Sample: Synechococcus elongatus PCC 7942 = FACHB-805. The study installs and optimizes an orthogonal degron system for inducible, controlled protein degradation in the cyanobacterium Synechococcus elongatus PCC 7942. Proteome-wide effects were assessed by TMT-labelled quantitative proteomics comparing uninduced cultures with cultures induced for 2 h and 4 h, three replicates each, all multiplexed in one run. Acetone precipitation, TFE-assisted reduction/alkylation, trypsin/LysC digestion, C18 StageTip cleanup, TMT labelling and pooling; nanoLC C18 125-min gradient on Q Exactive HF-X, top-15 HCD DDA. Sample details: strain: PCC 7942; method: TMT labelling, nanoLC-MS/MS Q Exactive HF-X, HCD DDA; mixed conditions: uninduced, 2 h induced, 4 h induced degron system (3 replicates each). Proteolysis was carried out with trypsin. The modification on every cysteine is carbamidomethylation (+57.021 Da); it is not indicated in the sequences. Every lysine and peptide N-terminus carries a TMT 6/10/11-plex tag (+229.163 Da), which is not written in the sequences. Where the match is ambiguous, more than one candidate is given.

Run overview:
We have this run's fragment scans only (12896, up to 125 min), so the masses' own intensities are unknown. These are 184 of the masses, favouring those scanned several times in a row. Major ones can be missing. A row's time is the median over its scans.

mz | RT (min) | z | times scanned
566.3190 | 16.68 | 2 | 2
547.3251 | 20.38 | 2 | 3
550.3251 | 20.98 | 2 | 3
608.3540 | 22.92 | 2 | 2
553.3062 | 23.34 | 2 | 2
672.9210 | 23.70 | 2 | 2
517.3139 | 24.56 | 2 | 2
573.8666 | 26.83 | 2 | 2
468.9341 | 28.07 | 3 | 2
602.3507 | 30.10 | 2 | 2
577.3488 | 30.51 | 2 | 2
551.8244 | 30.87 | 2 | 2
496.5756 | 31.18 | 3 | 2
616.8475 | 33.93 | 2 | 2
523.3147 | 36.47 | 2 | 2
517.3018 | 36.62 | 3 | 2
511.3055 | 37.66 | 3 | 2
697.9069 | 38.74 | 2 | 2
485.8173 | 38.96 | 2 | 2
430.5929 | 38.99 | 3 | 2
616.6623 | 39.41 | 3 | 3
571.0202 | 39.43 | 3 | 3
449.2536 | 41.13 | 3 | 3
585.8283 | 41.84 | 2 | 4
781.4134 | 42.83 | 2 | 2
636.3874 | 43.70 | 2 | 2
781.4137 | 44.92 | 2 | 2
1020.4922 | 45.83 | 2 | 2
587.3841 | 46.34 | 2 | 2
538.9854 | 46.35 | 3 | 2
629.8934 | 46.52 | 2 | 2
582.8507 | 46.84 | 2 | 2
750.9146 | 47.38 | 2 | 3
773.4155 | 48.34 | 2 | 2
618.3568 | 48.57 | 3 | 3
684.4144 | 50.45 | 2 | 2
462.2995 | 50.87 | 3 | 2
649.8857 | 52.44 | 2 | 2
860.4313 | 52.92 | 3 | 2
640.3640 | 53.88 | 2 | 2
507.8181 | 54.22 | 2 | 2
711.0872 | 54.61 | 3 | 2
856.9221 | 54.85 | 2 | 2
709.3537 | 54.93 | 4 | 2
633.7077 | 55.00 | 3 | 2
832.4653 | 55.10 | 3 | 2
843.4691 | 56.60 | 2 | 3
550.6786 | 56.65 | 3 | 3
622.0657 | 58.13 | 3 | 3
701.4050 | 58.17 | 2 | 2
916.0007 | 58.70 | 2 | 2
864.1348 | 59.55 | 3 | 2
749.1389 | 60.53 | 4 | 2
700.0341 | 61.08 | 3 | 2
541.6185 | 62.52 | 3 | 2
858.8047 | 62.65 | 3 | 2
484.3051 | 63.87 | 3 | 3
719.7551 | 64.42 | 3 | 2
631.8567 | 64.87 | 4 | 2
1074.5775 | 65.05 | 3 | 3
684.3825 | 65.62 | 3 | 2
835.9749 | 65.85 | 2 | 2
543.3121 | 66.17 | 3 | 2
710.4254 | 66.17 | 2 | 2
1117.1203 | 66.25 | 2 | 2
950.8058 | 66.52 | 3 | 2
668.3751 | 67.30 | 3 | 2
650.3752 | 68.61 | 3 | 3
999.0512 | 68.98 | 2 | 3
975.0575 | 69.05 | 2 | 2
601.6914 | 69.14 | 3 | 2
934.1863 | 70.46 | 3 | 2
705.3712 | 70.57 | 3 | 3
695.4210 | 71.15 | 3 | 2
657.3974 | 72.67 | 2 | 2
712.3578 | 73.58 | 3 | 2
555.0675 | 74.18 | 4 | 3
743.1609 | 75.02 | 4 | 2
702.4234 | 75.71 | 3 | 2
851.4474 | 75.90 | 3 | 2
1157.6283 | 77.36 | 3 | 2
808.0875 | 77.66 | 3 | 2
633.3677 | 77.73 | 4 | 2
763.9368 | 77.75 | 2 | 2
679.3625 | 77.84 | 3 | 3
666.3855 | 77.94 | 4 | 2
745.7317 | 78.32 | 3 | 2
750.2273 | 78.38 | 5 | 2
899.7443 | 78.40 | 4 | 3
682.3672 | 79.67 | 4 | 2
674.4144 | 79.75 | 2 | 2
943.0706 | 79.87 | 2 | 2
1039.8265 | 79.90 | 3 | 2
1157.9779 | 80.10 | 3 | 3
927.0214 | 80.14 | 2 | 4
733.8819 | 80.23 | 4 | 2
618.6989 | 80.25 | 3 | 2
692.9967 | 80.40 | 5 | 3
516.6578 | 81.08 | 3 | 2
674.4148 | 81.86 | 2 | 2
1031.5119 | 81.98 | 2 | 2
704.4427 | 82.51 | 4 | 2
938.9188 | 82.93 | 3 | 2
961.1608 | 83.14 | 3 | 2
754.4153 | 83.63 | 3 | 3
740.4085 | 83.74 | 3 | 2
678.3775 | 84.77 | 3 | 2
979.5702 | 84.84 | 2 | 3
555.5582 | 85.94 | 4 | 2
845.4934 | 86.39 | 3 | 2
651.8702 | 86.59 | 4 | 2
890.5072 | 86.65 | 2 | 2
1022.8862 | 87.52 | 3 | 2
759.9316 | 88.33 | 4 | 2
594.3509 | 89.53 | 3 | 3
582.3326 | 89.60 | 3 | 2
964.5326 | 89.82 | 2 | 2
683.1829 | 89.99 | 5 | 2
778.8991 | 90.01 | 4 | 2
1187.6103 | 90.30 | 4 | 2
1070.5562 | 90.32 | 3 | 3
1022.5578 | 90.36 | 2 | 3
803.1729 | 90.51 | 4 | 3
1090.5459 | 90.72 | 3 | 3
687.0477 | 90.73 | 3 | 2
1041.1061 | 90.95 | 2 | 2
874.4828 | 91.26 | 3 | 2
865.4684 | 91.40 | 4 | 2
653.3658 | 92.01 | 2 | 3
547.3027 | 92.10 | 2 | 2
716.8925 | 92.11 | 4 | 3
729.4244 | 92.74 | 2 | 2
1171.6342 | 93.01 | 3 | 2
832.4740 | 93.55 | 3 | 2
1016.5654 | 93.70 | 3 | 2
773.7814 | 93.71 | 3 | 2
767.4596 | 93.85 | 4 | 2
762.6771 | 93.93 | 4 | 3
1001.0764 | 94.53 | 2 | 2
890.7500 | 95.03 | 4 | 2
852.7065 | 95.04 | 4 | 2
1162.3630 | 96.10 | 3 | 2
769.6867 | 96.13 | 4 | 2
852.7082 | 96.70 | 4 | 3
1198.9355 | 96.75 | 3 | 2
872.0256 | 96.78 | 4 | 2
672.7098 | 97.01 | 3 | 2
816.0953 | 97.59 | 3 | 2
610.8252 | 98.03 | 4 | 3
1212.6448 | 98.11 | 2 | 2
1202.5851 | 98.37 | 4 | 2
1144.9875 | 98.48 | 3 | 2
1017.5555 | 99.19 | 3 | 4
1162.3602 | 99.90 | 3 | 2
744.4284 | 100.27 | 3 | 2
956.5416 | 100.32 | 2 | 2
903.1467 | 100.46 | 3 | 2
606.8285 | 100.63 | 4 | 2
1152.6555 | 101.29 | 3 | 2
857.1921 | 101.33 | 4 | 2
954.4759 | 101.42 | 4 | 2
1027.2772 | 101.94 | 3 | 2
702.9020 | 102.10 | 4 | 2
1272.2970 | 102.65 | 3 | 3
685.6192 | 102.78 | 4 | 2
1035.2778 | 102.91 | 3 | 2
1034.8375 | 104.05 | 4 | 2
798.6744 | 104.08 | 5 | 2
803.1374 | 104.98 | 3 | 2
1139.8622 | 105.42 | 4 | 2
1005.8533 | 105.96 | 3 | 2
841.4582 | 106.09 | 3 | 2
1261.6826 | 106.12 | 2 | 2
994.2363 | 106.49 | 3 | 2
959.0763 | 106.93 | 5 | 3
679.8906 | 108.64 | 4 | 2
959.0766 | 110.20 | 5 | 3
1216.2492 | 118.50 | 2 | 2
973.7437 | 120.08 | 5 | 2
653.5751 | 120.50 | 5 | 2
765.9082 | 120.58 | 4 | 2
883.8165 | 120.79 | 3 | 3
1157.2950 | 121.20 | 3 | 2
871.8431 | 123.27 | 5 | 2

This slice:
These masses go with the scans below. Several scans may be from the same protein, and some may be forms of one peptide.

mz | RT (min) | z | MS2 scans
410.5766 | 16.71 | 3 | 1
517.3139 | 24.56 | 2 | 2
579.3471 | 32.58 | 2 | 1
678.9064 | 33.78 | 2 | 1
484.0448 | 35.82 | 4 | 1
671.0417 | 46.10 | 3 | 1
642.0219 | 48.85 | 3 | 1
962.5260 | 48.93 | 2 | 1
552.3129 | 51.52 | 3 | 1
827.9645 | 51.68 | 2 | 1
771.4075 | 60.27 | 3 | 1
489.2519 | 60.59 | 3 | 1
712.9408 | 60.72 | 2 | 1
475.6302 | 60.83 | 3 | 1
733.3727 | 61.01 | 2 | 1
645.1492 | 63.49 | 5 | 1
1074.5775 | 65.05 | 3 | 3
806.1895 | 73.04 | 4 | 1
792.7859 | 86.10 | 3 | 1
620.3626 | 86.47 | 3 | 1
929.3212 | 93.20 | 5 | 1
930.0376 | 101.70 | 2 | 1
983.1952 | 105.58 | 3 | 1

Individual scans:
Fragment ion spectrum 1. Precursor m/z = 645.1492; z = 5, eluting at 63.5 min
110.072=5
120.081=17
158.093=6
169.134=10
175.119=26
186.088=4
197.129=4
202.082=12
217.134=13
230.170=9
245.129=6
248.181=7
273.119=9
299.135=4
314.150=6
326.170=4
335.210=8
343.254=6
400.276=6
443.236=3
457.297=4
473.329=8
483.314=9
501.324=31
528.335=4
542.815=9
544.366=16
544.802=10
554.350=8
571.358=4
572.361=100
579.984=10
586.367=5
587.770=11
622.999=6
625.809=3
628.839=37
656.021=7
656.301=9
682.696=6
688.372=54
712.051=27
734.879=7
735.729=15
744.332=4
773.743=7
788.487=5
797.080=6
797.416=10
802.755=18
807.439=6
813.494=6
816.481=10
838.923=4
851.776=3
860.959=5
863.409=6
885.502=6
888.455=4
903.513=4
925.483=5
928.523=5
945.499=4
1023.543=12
Proposed peptide: LGTAPFSNAAPVELRPDGDRDQVQAVIR (confidence 99%)
Annotated peaks: 175.12 is y1 | 586.37 is y5 | 813.49 is y7 | 928.52 is y8 | 542.82 is y9^2 | 628.84 is y11^2 | 734.88 is y13^2 | 579.98 is y15^3 | 623.00 is y16^3 | 656.02 is y17^3 | 688.37 is y18^3 | 712.05 is y19^3 | 735.73 is y20^3 | 773.74 is y21^3 | 802.76 is y22^3 | 851.78 is y23^3 | 343.25 is b1 | 400.28 is b2 | 501.32 is b3 | 572.36 is b4 | 816.48 is b6 | 903.51 is b7 | 158.09 is y1-NH3 | 860.96 is y15-NH3^2 | 925.48 is y16-NH3^2 | 1023.54 is y18-NH3^2 | 483.31 is b3-H2O | 554.35 is b4-H2O | 885.50 is b7-H2O | 473.33 is a3 | 544.37 is a4 | 788.49 is a6 | 169.13 is internal PV-CO | 186.09 is internal NA | 197.13 is internal PV | 202.08 is internal SN | 217.13 is internal PF-CO | 245.13 is internal PF | 273.12 is internal SNA | 326.17 is internal PVE | 120.08 is imm. F | 230.17 is intact tag

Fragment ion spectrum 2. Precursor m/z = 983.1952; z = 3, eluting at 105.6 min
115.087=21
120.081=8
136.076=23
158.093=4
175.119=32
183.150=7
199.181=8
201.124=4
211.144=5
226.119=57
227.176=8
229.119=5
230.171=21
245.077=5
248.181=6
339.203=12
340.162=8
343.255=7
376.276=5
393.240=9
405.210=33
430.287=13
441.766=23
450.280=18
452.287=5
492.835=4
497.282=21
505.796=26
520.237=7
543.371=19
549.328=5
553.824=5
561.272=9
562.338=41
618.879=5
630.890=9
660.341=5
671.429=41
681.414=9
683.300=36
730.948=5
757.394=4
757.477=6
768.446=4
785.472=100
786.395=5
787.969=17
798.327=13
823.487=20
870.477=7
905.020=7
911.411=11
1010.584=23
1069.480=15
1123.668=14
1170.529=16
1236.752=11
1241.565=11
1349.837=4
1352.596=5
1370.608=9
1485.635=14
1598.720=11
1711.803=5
Proposed peptide: TVLQNPQLLILDEATSALDYDTER (confidence 90%)
Annotated peaks: 175.12 is y1 | 405.21 is y3 | 520.24 is y4 | 683.30 is y5 | 798.33 is y6 | 911.41 is y7 | 1069.48 is y9 | 1170.53 is y10 | 1241.57 is y11 | 1370.61 is y12 | 1485.64 is y13 | 1598.72 is y14 | 1711.80 is y15 | 430.29 is b2 | 543.37 is b3 | 671.43 is b4 | 785.47 is b5 | 1010.58 is b7 | 1123.67 is b8 | 1236.75 is b9 | 1349.84 is b10 | 158.09 is y1-NH3 | 1352.60 is y12-H2O | 768.45 is b5-NH3 | 757.48 is a5 | 199.18 is internal LL-CO | 201.12 is internal LD-CO | 226.12 is internal PQ | 227.18 is internal LL | 229.12 is internal LD | 245.08 is internal DE | 339.20 is internal PQL | 340.16 is internal QNP | 452.29 is internal PQLL | 136.08 is imm. Y | 230.17 is intact tag

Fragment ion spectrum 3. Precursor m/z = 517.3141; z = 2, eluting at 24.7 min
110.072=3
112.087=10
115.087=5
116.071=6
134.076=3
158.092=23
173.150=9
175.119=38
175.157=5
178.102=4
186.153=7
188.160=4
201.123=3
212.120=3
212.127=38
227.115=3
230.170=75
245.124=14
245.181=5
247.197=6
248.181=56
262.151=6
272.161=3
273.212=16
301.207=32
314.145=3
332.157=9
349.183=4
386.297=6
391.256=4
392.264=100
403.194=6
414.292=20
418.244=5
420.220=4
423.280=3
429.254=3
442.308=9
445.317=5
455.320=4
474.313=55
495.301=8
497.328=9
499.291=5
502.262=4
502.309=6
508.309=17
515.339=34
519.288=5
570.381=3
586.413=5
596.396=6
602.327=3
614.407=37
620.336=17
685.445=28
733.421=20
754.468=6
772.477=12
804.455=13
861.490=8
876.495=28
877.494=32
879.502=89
Proposed peptide: AITVASSR (confidence 99%)
Annotated peaks: 175.12 is y1 | 262.15 is y2 | 349.18 is y3 | 420.22 is y4 | 519.29 is y5 | 620.34 is y6 | 733.42 is y7 | 301.21 is b1 | 414.29 is b2 | 515.34 is b3 | 614.41 is b4 | 685.45 is b5 | 772.48 is b6 | 158.09 is y1-NH3 | 245.12 is y2-NH3 | 332.16 is y3-NH3 | 403.19 is y4-NH3 | 502.26 is y5-NH3 | 602.33 is y6-H2O | 497.33 is b3-H2O | 596.40 is b4-H2O | 754.47 is b6-H2O | 273.21 is a1 | 386.30 is a2 | 586.41 is a4 | 508.31 is parent-H2O^2 | 272.16 is internal TVA | 112.09 is imm. R-NH3 | 230.17 is intact tag

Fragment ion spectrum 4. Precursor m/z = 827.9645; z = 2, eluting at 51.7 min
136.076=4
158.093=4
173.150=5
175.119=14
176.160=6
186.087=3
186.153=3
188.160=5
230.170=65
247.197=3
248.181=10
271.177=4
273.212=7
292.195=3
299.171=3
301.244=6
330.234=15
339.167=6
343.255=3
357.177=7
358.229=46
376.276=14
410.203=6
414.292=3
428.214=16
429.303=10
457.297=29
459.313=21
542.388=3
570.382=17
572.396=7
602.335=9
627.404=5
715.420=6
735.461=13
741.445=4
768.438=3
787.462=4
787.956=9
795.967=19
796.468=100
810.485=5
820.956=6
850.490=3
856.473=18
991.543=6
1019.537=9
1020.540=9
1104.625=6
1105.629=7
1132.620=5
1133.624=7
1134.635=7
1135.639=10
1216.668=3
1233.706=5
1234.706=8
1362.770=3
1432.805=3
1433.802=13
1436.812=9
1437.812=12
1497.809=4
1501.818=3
Proposed peptide: QVLGNDYIM[Oxidation]K (confidence 99%)
Annotated peaks: 376.28 is y1 | 358.23 is b1 | 457.30 is b2 | 570.38 is b3 | 627.40 is b4 | 741.45 is b5 | 856.47 is b6 | 1019.54 is b7 | 1132.62 is b8 | 459.31 is y2-CH4SO | 572.40 is y3-CH4SO | 735.46 is y4-CH4SO | 850.49 is y5-CH4SO | 1134.64 is y8-CH4SO | 1233.71 is y9-CH4SO | 330.23 is a1 | 429.30 is a2 | 542.39 is a3 | 991.54 is a7 | 1104.63 is a8 | 795.97 is parent-CH4SO^2 | 136.08 is imm. Y | 230.17 is intact tag | 1020.54 is b7 13C | 1105.63 is a8 13C | 1133.62 is b8 13C

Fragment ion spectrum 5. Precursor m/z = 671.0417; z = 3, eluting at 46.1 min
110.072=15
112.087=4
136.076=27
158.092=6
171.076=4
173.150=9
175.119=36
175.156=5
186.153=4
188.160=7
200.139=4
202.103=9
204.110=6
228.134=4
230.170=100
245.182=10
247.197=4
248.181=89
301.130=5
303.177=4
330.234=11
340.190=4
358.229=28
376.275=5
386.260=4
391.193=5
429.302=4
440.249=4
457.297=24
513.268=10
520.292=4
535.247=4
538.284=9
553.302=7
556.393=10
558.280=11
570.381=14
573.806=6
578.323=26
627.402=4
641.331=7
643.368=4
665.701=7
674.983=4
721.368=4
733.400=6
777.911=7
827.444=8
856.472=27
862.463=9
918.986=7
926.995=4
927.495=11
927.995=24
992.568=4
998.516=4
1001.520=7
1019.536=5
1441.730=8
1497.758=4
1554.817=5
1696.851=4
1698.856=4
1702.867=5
Compared with scan 4, the neutral mass is about 356.19 Da heavier. Recurring here: scan 4's b1, b2, b3, b4, b6 and b7.
Proposed peptide: QVLGNDYIMKSER (confidence 99%)
Annotated peaks: 175.12 is y1 | 391.19 is y3 | 440.25 is y5^2 | 992.57 is y6 | 578.32 is y7^2 | 1441.73 is y10 | 721.37 is y10^2 | 1554.82 is y11 | 777.91 is y11^2 | 827.44 is y12^2 | 358.23 is b1 | 457.30 is b2 | 570.38 is b3 | 627.40 is b4 | 856.47 is b6 | 1019.54 is b7 | 158.09 is y1-NH3 | 862.46 is y5-NH3 | 1001.52 is b7-H2O | 330.23 is a1 | 429.30 is a2 | 112.09 is imm. R-NH3 | 136.08 is imm. Y | 230.17 is intact tag

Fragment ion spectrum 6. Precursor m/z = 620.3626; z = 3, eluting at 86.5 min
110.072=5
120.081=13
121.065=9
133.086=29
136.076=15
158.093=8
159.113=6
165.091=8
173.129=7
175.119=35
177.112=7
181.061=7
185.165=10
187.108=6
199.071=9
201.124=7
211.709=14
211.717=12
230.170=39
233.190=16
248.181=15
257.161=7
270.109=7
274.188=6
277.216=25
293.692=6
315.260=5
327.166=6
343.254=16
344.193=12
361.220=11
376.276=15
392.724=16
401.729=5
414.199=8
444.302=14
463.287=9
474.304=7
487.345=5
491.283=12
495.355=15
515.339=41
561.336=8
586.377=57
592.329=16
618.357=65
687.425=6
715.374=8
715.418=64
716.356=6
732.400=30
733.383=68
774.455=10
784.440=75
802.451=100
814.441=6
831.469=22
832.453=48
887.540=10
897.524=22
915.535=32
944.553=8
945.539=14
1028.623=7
Proposed peptide: LTAAESLLVNGSISVR (confidence 99%)
Annotated peaks: 175.12 is y1 | 274.19 is y2 | 361.22 is y3 | 474.30 is y4 | 561.34 is y5 | 618.36 is y6 | 732.40 is y7 | 831.47 is y8 | 944.55 is y9 | 343.25 is b1 | 444.30 is b2 | 515.34 is b3 | 586.38 is b4 | 715.42 is b5 | 802.45 is b6 | 915.54 is b7 | 1028.62 is b8 | 158.09 is y1-NH3 | 257.16 is y2-NH3 | 344.19 is y3-NH3 | 715.37 is y7-NH3 | 814.44 is y8-NH3 | 784.44 is b6-H2O | 897.52 is b7-H2O | 315.26 is a1 | 487.35 is a3 | 687.43 is a5 | 774.46 is a6 | 887.54 is a7 | 159.11 is internal SV-CO | 173.13 is internal SL-CO | 187.11 is internal SV | 201.12 is internal SL | 230.17 is intact tag

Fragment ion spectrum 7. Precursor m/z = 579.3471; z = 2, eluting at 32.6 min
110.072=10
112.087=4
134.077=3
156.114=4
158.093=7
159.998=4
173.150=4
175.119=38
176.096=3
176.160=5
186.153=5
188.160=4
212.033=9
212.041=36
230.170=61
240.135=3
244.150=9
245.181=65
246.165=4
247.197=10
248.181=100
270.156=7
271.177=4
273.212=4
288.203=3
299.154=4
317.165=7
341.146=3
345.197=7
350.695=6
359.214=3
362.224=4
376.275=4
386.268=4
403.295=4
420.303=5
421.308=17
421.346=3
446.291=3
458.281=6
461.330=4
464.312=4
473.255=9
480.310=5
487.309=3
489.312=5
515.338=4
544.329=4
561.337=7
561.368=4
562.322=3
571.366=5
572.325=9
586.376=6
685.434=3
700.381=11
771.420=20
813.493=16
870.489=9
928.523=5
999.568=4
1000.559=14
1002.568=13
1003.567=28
Proposed peptide: DQVQAVIR (confidence 99%)
Annotated peaks: 175.12 is y1 | 288.20 is y2 | 685.43 is y6 | 813.49 is y7 | 345.20 is b1 | 473.26 is b2 | 572.33 is b3 | 700.38 is b4 | 771.42 is b5 | 870.49 is b6 | 158.09 is y1-NH3 | 271.18 is y2-NH3 | 544.33 is a3 | 112.09 is imm. R-NH3 | 230.17 is intact tag

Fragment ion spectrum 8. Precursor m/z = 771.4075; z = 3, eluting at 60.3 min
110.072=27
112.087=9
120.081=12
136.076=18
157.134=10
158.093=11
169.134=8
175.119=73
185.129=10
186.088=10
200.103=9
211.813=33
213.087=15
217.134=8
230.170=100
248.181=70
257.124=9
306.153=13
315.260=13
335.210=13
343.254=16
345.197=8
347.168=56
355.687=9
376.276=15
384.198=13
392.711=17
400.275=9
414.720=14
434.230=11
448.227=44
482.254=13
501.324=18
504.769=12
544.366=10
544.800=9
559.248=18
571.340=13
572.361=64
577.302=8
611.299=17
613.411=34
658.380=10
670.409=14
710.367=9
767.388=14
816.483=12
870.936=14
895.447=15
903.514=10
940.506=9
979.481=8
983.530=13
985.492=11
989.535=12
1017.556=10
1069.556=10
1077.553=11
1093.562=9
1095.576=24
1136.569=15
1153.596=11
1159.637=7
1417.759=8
Relative to scan 1, the neutral mass is about 909.51 Da lighter. Recurring here: that scan's b1, b2, b3, b4, b6, b7 and y1.
Proposed peptide: LGTAPFSNAAPVELRPDGDR (confidence 99%)
Annotated peaks: 175.12 is y1 | 347.17 is y3 | 559.25 is y5 | 414.72 is y7^2 | 1153.60 is y10 | 577.30 is y10^2 | 870.94 is y16^2 | 985.49 is y19^2 | 343.25 is b1 | 400.28 is b2 | 501.32 is b3 | 572.36 is b4 | 816.48 is b6 | 903.51 is b7 | 1017.56 is b8 | 1159.64 is b10 | 983.53 is b17^2 | 1069.56 is b19^2 | 158.09 is y1-NH3 | 1136.57 is y10-NH3 | 315.26 is a1 | 544.37 is a4 | 257.12 is internal NAA | 112.09 is imm. R-NH3 | 120.08 is imm. F | 230.17 is intact tag
Probably co-isolated: DHEVGQLAIAQGVDPDVAYARPEAHQLTQALGPR, charge 5, m/z 771.20; its peaks: 482.25 is b2 | 611.30 is b3 | 710.37 is b4 | 767.39 is b5 | 895.45 is b6 | 1417.76 is y13

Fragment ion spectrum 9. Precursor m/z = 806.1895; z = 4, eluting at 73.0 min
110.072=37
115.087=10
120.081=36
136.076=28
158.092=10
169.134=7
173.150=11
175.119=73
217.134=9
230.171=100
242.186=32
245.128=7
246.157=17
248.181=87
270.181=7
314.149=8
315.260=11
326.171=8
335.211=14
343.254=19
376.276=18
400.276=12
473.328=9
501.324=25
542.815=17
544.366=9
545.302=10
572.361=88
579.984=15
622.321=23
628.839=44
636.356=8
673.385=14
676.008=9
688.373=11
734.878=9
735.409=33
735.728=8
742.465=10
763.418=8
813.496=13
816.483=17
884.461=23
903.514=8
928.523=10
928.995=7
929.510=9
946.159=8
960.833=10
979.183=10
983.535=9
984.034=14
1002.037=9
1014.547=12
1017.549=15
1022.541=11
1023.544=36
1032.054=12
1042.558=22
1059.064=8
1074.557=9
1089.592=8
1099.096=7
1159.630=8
The same neutral mass as scan 1, in a different charge state, but 10 min later. Recurring here: scan 1's y7, y8, y9^2, y11^2, y13^2, y15^3, y18^3 and y20^3.
Proposed peptide: LGTAPFSNAAPVELRPDGDRDQVQAVIR (confidence 99%)
Annotated peaks: 175.12 is y1 | 813.50 is y7 | 928.52 is y8 | 542.82 is y9^2 | 628.84 is y11^2 | 734.88 is y13^2 | 579.98 is y15^3 | 1032.05 is y18^2 | 688.37 is y18^3 | 735.73 is y20^3 | 343.25 is b1 | 400.28 is b2 | 501.32 is b3 | 572.36 is b4 | 816.48 is b6 | 903.51 is b7 | 1017.55 is b8 | 1159.63 is b10 | 983.54 is b17^2 | 158.09 is y1-NH3 | 1023.54 is y18-NH3^2 | 1059.06 is y19-NH3^2 | 315.26 is a1 | 473.33 is a3 | 544.37 is a4 | 217.13 is internal PF-CO | 245.13 is internal PF | 326.17 is internal PVE | 120.08 is imm. F | 230.17 is intact tag | 984.03 is b17^2 13C

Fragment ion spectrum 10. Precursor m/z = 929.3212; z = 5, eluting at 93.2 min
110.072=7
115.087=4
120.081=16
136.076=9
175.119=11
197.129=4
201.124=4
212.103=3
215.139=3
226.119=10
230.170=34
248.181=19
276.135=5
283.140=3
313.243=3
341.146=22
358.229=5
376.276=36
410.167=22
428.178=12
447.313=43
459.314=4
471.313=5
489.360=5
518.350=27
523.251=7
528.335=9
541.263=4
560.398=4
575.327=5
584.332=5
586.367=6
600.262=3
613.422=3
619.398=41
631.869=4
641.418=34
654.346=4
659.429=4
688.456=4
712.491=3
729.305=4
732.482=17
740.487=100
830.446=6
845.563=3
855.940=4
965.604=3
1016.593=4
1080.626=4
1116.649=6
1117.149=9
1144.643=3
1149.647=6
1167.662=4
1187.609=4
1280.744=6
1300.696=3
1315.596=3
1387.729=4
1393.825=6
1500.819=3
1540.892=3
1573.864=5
Proposed peptide: QIGIVPQDSLLFQGTVEENISLTKPNATTDEIITAAK (confidence 99%)
Annotated peaks: 376.28 is y1 | 447.31 is y2 | 518.35 is y3 | 619.40 is y4 | 732.48 is y5 | 845.56 is y6 | 1573.86 is y13 | 1016.59 is y15^2 | 1116.65 is y17^2 | 358.23 is b1 | 471.31 is b2 | 528.34 is b3 | 641.42 is b4 | 740.49 is b5 | 965.60 is b7 | 1080.63 is b8 | 1167.66 is b9 | 1280.74 is b10 | 1393.83 is b11 | 1540.89 is b12 | 1149.65 is b9-H2O | 613.42 is a4 | 712.49 is a5 | 197.13 is internal VP | 201.12 is internal SL | 212.10 is internal PN | 215.14 is internal LT | 226.12 is internal PQ | 276.14 is internal FQ | 283.14 is internal PNA | 341.15 is internal PQD | 428.18 is internal PQDS | 459.31 is internal TK | 541.26 is internal PQDSL | 600.26 is internal PNATTD | 654.35 is internal PQDSLL | 659.43 is internal SLTK | 120.08 is imm. F | 230.17 is intact tag | 1117.15 is y17^2 13C

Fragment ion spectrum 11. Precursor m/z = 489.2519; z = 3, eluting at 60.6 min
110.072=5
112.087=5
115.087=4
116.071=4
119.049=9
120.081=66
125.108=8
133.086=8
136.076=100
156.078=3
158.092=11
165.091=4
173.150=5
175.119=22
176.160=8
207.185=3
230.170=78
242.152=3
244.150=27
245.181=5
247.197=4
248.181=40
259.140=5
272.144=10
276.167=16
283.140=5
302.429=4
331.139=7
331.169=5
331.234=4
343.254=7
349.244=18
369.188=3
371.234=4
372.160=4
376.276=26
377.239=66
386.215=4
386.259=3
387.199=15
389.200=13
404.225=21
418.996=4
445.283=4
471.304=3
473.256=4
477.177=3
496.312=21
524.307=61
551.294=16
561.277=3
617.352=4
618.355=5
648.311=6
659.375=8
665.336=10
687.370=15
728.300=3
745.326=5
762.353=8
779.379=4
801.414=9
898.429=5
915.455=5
Proposed peptide: FFYNNFQTR (confidence 99%)
Annotated peaks: 175.12 is y1 | 276.17 is y2 | 404.23 is y3 | 551.29 is y4 | 665.34 is y5 | 779.38 is y6 | 377.24 is b1 | 524.31 is b2 | 687.37 is b3 | 801.41 is b4 | 915.46 is b5 | 158.09 is y1-NH3 | 259.14 is y2-NH3 | 386.22 is y3-H2O | 387.20 is y3-NH3 | 648.31 is y5-NH3 | 762.35 is y6-NH3 | 898.43 is b5-NH3 | 349.24 is a1 | 496.31 is a2 | 659.38 is a3 | 112.09 is imm. R-NH3 | 120.08 is imm. F | 136.08 is imm. Y | 230.17 is intact tag

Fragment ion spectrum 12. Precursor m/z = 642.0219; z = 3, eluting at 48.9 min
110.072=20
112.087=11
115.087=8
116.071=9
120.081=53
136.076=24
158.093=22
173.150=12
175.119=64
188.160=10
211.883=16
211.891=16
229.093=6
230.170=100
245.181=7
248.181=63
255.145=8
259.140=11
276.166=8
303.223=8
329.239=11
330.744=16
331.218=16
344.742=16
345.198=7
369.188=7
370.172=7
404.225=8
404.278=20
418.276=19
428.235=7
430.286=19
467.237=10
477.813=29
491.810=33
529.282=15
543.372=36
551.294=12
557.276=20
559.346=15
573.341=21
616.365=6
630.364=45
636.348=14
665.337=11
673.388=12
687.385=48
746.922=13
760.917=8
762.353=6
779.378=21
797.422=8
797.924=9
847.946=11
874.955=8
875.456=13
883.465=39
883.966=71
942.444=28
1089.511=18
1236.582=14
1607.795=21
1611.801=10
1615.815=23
Against scan 11, this peptide measures about 458.31 Da heavier. Shared peaks include that scan's y1, y2, y3, y4, y5 and y6.
Proposed peptide: TKFFYNNFQTR (confidence 99%)
Annotated peaks: 175.12 is y1 | 276.17 is y2 | 404.23 is y3 | 551.29 is y4 | 665.34 is y5 | 779.38 is y6 | 942.44 is y7 | 1089.51 is y8 | 1236.58 is y9 | 797.42 is y10^2 | 331.22 is b1 | 344.74 is b2^2 | 418.28 is b3^2 | 491.81 is b4^2 | 573.34 is b5^2 | 630.36 is b6^2 | 687.39 is b7^2 | 760.92 is b8^2 | 158.09 is y1-NH3 | 259.14 is y2-NH3 | 762.35 is y6-NH3 | 303.22 is a1 | 636.35 is parent-NH3^3 | 229.09 is internal NN | 112.09 is imm. R-NH3 | 120.08 is imm. F | 136.08 is imm. Y | 230.17 is intact tag | 797.92 is y10^2 13C

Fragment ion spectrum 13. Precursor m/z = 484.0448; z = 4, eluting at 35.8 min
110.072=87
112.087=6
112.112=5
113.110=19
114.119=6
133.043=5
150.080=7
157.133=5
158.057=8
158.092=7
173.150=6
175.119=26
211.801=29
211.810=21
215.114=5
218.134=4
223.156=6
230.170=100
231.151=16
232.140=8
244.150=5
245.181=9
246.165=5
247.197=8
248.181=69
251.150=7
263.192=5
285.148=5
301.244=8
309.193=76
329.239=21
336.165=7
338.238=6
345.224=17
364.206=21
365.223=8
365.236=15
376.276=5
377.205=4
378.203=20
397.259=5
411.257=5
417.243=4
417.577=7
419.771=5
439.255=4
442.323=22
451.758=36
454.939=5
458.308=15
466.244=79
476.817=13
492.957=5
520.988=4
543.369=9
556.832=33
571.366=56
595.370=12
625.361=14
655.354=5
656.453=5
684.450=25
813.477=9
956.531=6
Proposed peptide: VIELHCKHLLGR (confidence 99%)
Annotated peaks: 175.12 is y1 | 232.14 is y2 | 345.22 is y3 | 458.31 is y4 | 595.37 is y5 | 476.82 is y6^2 | 556.83 is y7^2 | 625.36 is y8^2 | 417.24 is y8^3 | 454.94 is y9^3 | 329.24 is b1 | 442.32 is b2 | 571.37 is b3 | 684.45 is b4 | 411.26 is b5^2 | 158.09 is y1-NH3 | 215.11 is y2-NH3 | 301.24 is a1 | 543.37 is a3 | 656.45 is a4 | 655.35 is internal HCK | 110.07 is imm. H | 112.09 is imm. R-NH3 | 133.04 is imm. C(cam) | 230.17 is intact tag | 417.58 is y8^3 13C

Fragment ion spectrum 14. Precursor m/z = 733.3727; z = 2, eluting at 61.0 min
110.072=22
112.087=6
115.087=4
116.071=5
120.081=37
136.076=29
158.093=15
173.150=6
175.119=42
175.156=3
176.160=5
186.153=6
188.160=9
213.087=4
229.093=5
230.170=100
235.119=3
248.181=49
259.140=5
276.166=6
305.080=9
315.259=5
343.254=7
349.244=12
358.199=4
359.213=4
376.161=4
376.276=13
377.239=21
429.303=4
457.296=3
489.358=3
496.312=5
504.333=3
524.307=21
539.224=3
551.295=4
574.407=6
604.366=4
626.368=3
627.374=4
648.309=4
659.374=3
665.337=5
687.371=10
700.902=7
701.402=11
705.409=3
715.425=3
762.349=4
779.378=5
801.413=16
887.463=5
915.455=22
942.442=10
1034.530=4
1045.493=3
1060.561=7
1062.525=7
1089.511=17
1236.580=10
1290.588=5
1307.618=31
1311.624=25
The same neutral mass as scan 11, in a different charge state and at about the same time. Recurring here: scan 11's b3, b4, b5, y1, y2, y4, y5 and y6.
Proposed peptide: FFYNNFQTR (confidence 99%)
Annotated peaks: 175.12 is y1 | 276.17 is y2 | 551.30 is y4 | 665.34 is y5 | 779.38 is y6 | 942.44 is y7 | 1089.51 is y8 | 377.24 is b1 | 524.31 is b2 | 687.37 is b3 | 801.41 is b4 | 915.46 is b5 | 1062.53 is b6 | 158.09 is y1-NH3 | 259.14 is y2-NH3 | 648.31 is y5-NH3 | 762.35 is y6-NH3 | 1045.49 is b6-NH3 | 349.24 is a1 | 496.31 is a2 | 659.37 is a3 | 887.46 is a5 | 1034.53 is a6 | 229.09 is internal NN | 376.16 is internal NNF | 539.22 is internal FYNN | 112.09 is imm. R-NH3 | 120.08 is imm. F | 136.08 is imm. Y | 230.17 is intact tag

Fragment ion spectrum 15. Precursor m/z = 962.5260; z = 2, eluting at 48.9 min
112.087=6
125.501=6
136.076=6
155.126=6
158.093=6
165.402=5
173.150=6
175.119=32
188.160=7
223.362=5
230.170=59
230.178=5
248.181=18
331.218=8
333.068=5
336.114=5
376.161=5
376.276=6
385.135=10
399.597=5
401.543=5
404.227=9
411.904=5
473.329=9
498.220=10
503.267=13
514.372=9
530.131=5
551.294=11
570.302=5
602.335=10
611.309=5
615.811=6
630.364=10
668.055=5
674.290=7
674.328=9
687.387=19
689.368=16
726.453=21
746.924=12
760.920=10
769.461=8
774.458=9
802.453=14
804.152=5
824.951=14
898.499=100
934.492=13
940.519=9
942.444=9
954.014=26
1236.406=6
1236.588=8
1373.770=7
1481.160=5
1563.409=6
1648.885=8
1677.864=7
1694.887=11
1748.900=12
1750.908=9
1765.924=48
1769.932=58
Same neutral mass as scan 12, at another charge and at about the same time. Recurring here: scan 12's b6^2, b7^2, b8^2, y1, y3, y4, y7 and y9.
Proposed peptide: TKFFYNNFQTR (confidence 99%)
Annotated peaks: 175.12 is y1 | 404.23 is y3 | 551.29 is y4 | 942.44 is y7 | 1236.59 is y9 | 331.22 is b1 | 630.36 is b6^2 | 1373.77 is b7 | 687.39 is b7^2 | 760.92 is b8^2 | 1648.89 is b9 | 824.95 is b9^2 | 158.09 is y1-NH3 | 954.01 is parent-NH3^2 | 376.16 is internal NNF | 112.09 is imm. R-NH3 | 136.08 is imm. Y | 230.17 is intact tag

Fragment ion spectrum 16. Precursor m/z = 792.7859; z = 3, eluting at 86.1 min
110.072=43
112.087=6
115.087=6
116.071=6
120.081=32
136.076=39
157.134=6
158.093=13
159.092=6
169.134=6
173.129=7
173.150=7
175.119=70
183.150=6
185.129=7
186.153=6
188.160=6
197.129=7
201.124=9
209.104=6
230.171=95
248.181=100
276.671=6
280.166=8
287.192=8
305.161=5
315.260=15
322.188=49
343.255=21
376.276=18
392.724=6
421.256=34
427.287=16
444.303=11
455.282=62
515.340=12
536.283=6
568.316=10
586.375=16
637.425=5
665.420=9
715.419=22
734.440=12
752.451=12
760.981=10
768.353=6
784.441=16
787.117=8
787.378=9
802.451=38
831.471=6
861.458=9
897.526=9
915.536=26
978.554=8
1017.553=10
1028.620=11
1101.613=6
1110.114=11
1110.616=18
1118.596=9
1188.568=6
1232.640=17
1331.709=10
Compared with scan 6, the neutral mass is about 517.27 Da heavier. The peaks in common include that scan's b2, b3, b4, b5, b6, b7, b8 and y1.
Proposed peptide: LTAAESLLVNGSISVRDFVR (confidence 98%)
Annotated peaks: 175.12 is y1 | 421.26 is y3 | 536.28 is y4 | 568.32 is y10^2 | 831.47 is y15^2 | 1017.55 is y19^2 | 343.26 is b1 | 444.30 is b2 | 515.34 is b3 | 586.38 is b4 | 715.42 is b5 | 802.45 is b6 | 915.54 is b7 | 1028.62 is b8 | 978.55 is b17^2 | 1101.61 is b19^2 | 158.09 is y1-NH3 | 861.46 is y7-NH3 | 1118.60 is y10-NH3 | 1232.64 is y11-NH3 | 1331.71 is y12-NH3 | 784.44 is b6-H2O | 897.53 is b7-H2O | 315.26 is a1 | 787.12 is parent-NH3^3 | 173.13 is internal SL-CO | 201.12 is internal SL | 112.09 is imm. R-NH3 | 120.08 is imm. F | 230.17 is intact tag

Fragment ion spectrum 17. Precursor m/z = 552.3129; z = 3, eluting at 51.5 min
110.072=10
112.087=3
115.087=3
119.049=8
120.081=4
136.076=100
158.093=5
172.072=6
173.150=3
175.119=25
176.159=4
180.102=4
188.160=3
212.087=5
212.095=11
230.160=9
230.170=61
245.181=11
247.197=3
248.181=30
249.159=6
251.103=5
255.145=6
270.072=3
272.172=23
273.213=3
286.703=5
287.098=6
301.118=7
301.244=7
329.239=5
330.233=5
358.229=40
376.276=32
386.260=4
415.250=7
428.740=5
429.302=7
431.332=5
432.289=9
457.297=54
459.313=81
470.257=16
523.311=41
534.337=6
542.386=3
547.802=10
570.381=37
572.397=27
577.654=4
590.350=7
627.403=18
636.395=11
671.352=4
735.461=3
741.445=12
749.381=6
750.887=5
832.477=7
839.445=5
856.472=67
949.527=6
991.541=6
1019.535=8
Same neutral mass as scan 4, at another charge and at about the same time. Shared peaks include that scan's b1, b2, b3, b4, b5, b6, b7 and y1.
Proposed peptide: QVLGNDYIM[Oxidation]K (confidence 99%)
Annotated peaks: 376.28 is y1 | 523.31 is y2 | 636.40 is y3 | 358.23 is b1 | 457.30 is b2 | 570.38 is b3 | 627.40 is b4 | 741.45 is b5 | 856.47 is b6 | 1019.54 is b7 | 459.31 is y2-CH4SO | 572.40 is y3-CH4SO | 735.46 is y4-CH4SO | 839.45 is b6-NH3 | 330.23 is a1 | 429.30 is a2 | 542.39 is a3 | 991.54 is a7 | 172.07 is internal GN | 287.10 is internal GND | 136.08 is imm. Y | 230.17 is intact tag

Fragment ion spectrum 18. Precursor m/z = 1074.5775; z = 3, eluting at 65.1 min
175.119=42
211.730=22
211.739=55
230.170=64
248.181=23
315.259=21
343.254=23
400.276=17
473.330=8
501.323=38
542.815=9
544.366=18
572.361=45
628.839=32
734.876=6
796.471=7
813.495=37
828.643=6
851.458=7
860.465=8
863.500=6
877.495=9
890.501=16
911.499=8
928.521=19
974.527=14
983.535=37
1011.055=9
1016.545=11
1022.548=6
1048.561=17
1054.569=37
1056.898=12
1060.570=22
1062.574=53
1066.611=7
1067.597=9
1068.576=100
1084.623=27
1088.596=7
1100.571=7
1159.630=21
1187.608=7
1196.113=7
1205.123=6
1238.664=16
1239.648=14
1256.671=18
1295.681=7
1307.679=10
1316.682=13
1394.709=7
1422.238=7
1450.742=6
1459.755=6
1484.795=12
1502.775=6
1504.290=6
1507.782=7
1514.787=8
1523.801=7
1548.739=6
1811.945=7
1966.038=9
Same neutral mass as scan 1, in a different charge state, but 2 min later. Recurring here: that scan's b3, b4, y1, y7, y8, y9^2, y11^2 and y13^2.
Proposed peptide: LGTAPFSNAAPVELRPDGDRDQVQAVIR (confidence 99%)
Annotated peaks: 175.12 is y1 | 813.50 is y7 | 928.52 is y8 | 1084.62 is y9 | 542.82 is y9^2 | 628.84 is y11^2 | 734.88 is y13^2 | 343.25 is b1 | 400.28 is b2 | 501.32 is b3 | 572.36 is b4 | 1088.60 is b9 | 1159.63 is b10 | 1484.80 is b13 | 877.50 is b15^2 | 983.54 is b17^2 | 1205.12 is b21^2 | 796.47 is y7-NH3 | 911.50 is y8-NH3 | 1066.61 is y9-H2O | 1067.60 is y9-NH3 | 1450.74 is y13-H2O | 860.47 is y15-H2O^2 | 1316.68 is y24-H2O^2 | 1238.66 is b11-H2O | 1239.65 is b11-NH3 | 974.53 is b17-H2O^2 | 1196.11 is b21-H2O^2 | 315.26 is a1 | 473.33 is a3 | 544.37 is a4 | 1068.58 is parent-H2O^3 | 230.17 is intact tag

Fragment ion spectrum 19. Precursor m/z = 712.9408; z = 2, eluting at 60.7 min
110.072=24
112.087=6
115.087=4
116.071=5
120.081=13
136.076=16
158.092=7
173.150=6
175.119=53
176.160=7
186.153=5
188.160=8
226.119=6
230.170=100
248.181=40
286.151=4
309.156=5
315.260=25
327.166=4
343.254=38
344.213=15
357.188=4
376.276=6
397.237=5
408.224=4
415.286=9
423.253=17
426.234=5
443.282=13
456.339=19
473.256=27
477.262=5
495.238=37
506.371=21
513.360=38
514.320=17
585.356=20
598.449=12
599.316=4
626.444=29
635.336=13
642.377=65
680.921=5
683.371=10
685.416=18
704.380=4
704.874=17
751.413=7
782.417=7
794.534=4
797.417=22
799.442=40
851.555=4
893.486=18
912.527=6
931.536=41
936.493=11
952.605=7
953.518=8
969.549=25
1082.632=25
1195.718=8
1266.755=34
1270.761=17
Proposed peptide: LLGLPAGTVAQR (confidence 99%)
Annotated peaks: 175.12 is y1 | 799.44 is y8 | 912.53 is y9 | 969.55 is y10 | 1082.63 is y11 | 343.25 is b1 | 456.34 is b2 | 513.36 is b3 | 626.44 is b4 | 794.53 is b6 | 851.56 is b7 | 952.61 is b8 | 158.09 is y1-NH3 | 286.15 is y2-NH3 | 357.19 is y3-NH3 | 782.42 is y8-NH3 | 315.26 is a1 | 598.45 is a4 | 226.12 is internal PAG | 327.17 is internal PAGT | 426.23 is internal PAGTV | 112.09 is imm. R-NH3 | 230.17 is intact tag

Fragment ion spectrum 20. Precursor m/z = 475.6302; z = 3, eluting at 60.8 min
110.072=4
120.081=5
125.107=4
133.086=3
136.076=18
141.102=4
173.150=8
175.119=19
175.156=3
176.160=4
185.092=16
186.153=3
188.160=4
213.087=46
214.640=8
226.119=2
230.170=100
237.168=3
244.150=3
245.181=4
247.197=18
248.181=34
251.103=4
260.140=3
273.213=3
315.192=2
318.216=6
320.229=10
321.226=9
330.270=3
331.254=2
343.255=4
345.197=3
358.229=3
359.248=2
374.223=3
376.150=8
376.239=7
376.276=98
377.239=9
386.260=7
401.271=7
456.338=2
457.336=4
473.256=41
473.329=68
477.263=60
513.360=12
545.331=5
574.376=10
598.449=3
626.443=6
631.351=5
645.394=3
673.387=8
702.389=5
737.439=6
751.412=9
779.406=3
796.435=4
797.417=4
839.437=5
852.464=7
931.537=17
Same neutral mass as scan 19, in a different charge state and at about the same time. The peaks in common include that scan's b1, b2, b3, b4 and y1.
Proposed peptide: LLGLPAGTVAQR (confidence 90%)
Annotated peaks: 175.12 is y1 | 631.35 is y6 | 702.39 is y7 | 343.26 is b1 | 456.34 is b2 | 513.36 is b3 | 626.44 is b4 | 598.45 is a4 | 230.17 is intact tag

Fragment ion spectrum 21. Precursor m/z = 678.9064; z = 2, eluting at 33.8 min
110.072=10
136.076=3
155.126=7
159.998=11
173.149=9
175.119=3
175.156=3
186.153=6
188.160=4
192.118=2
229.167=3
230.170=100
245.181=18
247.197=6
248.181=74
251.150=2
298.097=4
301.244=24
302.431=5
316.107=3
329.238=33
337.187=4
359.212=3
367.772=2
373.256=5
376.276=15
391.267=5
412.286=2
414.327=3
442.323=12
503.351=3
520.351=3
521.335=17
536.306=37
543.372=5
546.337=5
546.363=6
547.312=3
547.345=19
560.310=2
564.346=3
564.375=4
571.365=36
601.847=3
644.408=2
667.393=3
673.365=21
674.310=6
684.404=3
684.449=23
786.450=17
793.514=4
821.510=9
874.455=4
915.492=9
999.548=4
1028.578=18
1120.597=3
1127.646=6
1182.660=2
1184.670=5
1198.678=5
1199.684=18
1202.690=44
Relative to scan 13, this peptide measures about 576.35 Da lighter. Shared peaks include that scan's b1, b2, b3 and b4.
Proposed peptide: VIELHCK (confidence 99%)
Annotated peaks: 376.28 is y1 | 536.31 is y2 | 673.37 is y3 | 786.45 is y4 | 915.49 is y5 | 1028.58 is y6 | 329.24 is b1 | 442.32 is b2 | 571.37 is b3 | 684.45 is b4 | 821.51 is b5 | 301.24 is a1 | 414.33 is a2 | 543.37 is a3 | 793.51 is a5 | 110.07 is imm. H | 230.17 is intact tag

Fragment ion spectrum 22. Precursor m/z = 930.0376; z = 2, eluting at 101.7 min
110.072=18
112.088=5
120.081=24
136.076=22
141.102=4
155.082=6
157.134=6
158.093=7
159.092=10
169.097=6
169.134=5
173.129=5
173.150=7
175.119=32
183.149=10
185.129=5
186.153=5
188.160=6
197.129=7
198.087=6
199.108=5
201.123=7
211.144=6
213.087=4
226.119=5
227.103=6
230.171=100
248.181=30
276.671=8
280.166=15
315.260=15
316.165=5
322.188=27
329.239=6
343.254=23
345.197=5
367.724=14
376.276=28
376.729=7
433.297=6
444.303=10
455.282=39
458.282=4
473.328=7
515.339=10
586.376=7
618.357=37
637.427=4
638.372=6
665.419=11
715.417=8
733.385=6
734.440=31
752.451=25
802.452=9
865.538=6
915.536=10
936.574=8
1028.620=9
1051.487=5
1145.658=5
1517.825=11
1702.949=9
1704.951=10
The same neutral mass as scan 6, in a different charge state, but 15 min later. Shared peaks include that scan's b3, b4, b5, b6, b7, b8, y1 and y6.
Proposed peptide: LTAAESLLVNGSISVR (confidence 99%)
Annotated peaks: 175.12 is y1 | 618.36 is y6 | 343.25 is b1 | 444.30 is b2 | 515.34 is b3 | 586.38 is b4 | 715.42 is b5 | 802.45 is b6 | 915.54 is b7 | 1028.62 is b8 | 158.09 is y1-NH3 | 315.26 is a1 | 112.09 is imm. R-NH3 | 230.17 is intact tag

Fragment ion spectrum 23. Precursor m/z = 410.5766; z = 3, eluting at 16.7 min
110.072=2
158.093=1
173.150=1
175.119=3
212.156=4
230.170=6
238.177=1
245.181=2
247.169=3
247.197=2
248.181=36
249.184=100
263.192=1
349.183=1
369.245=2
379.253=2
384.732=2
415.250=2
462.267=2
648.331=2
Proposed peptide: RPVGELSSR (confidence 90%)
Annotated peaks: 175.12 is y1 | 349.18 is y3 | 462.27 is y4 | 648.33 is y6 | 384.73 is b5^2 | 158.09 is y1-NH3 | 230.17 is intact tag

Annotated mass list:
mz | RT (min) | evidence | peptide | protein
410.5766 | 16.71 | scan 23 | RPVGELSSR | Cyclic nucleotide-binding domain (cNMP-BD) protein (Q31LY4)
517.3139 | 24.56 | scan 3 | AITVASSR | Phycobilisome rod linker polypeptide (Q31PD9)
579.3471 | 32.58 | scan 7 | DQVQAVIR | Phycobilisome rod linker polypeptide (Q31PD9)
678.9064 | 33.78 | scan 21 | VIELHCK | Phycobilisome rod linker polypeptide (Q31PD9)
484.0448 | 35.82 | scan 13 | VIELHCKHLLGR | Phycobilisome rod linker polypeptide (Q31PD9)
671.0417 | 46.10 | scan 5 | QVLGNDYIMKSER | Phycobilisome rod linker polypeptide (Q31PD9)
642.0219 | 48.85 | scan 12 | TKFFYNNFQTR | Phycobilisome rod linker polypeptide (Q31PD9)
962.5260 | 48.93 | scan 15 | TKFFYNNFQTR | Phycobilisome rod linker polypeptide (Q31PD9)
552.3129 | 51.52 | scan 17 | QVLGNDYIM[Oxidation]K | Phycobilisome rod linker polypeptide (Q31PD9)
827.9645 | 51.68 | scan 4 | QVLGNDYIM[Oxidation]K | Phycobilisome rod linker polypeptide (Q31PD9)
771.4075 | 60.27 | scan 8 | LGTAPFSNAAPVELRPDGDR | Phycobilisome rod linker polypeptide (Q31PD9)
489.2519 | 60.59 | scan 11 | FFYNNFQTR | Phycobilisome rod linker polypeptide (Q31PD9)
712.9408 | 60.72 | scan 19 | LLGLPAGTVAQR | Cyclic nucleotide-binding domain (cNMP-BD) protein (Q31LY4)
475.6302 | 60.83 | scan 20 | LLGLPAGTVAQR | Cyclic nucleotide-binding domain (cNMP-BD) protein (Q31LY4)
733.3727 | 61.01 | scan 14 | FFYNNFQTR | Phycobilisome rod linker polypeptide (Q31PD9)
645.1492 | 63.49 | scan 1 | LGTAPFSNAAPVELRPDGDRDQVQAVIR | Phycobilisome rod linker polypeptide (Q31PD9)
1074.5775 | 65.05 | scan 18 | LGTAPFSNAAPVELRPDGDRDQVQAVIR | Phycobilisome rod linker polypeptide (Q31PD9)
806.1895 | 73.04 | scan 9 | LGTAPFSNAAPVELRPDGDRDQVQAVIR | Phycobilisome rod linker polypeptide (Q31PD9)
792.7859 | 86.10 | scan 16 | LTAAESLLVNGSISVRDFVR | Phycobilisome rod linker polypeptide (Q31PD9)
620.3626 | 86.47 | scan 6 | LTAAESLLVNGSISVR | Phycobilisome rod linker polypeptide (Q31PD9)
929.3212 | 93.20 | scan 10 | QIGIVPQDSLLFQGTVEENISLTKPNATTDEIITAAK | Cyclic nucleotide-binding domain (cNMP-BD) protein (Q31LY4)
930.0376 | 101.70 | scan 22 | LTAAESLLVNGSISVR | Phycobilisome rod linker polypeptide (Q31PD9)
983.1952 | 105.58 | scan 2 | TVLQNPQLLILDEATSALDYDTER | Cyclic nucleotide-binding domain (cNMP-BD) protein (Q31LY4)

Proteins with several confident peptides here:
- Scans 1, 3, 4, 5, 6, 7, 8, 9, 11, 12, 13, 14, 15, 16, 17, 18, 21 and 22: 12 peptides of Phycobilisome rod linker polypeptide (Synpcc7942_1050, Q31PD9). These scans cover residues 2-37, 42-74 and 84-106 of its 289 residues.
- Scans 2, 10, 19, 20 and 23: 4 peptides of Cyclic nucleotide-binding domain (cNMP-BD) protein (Synpcc7942_1905, Q31LY4). These scans cover residues 222-233, 535-543, 836-872 and 911-934 of its 1000 residues.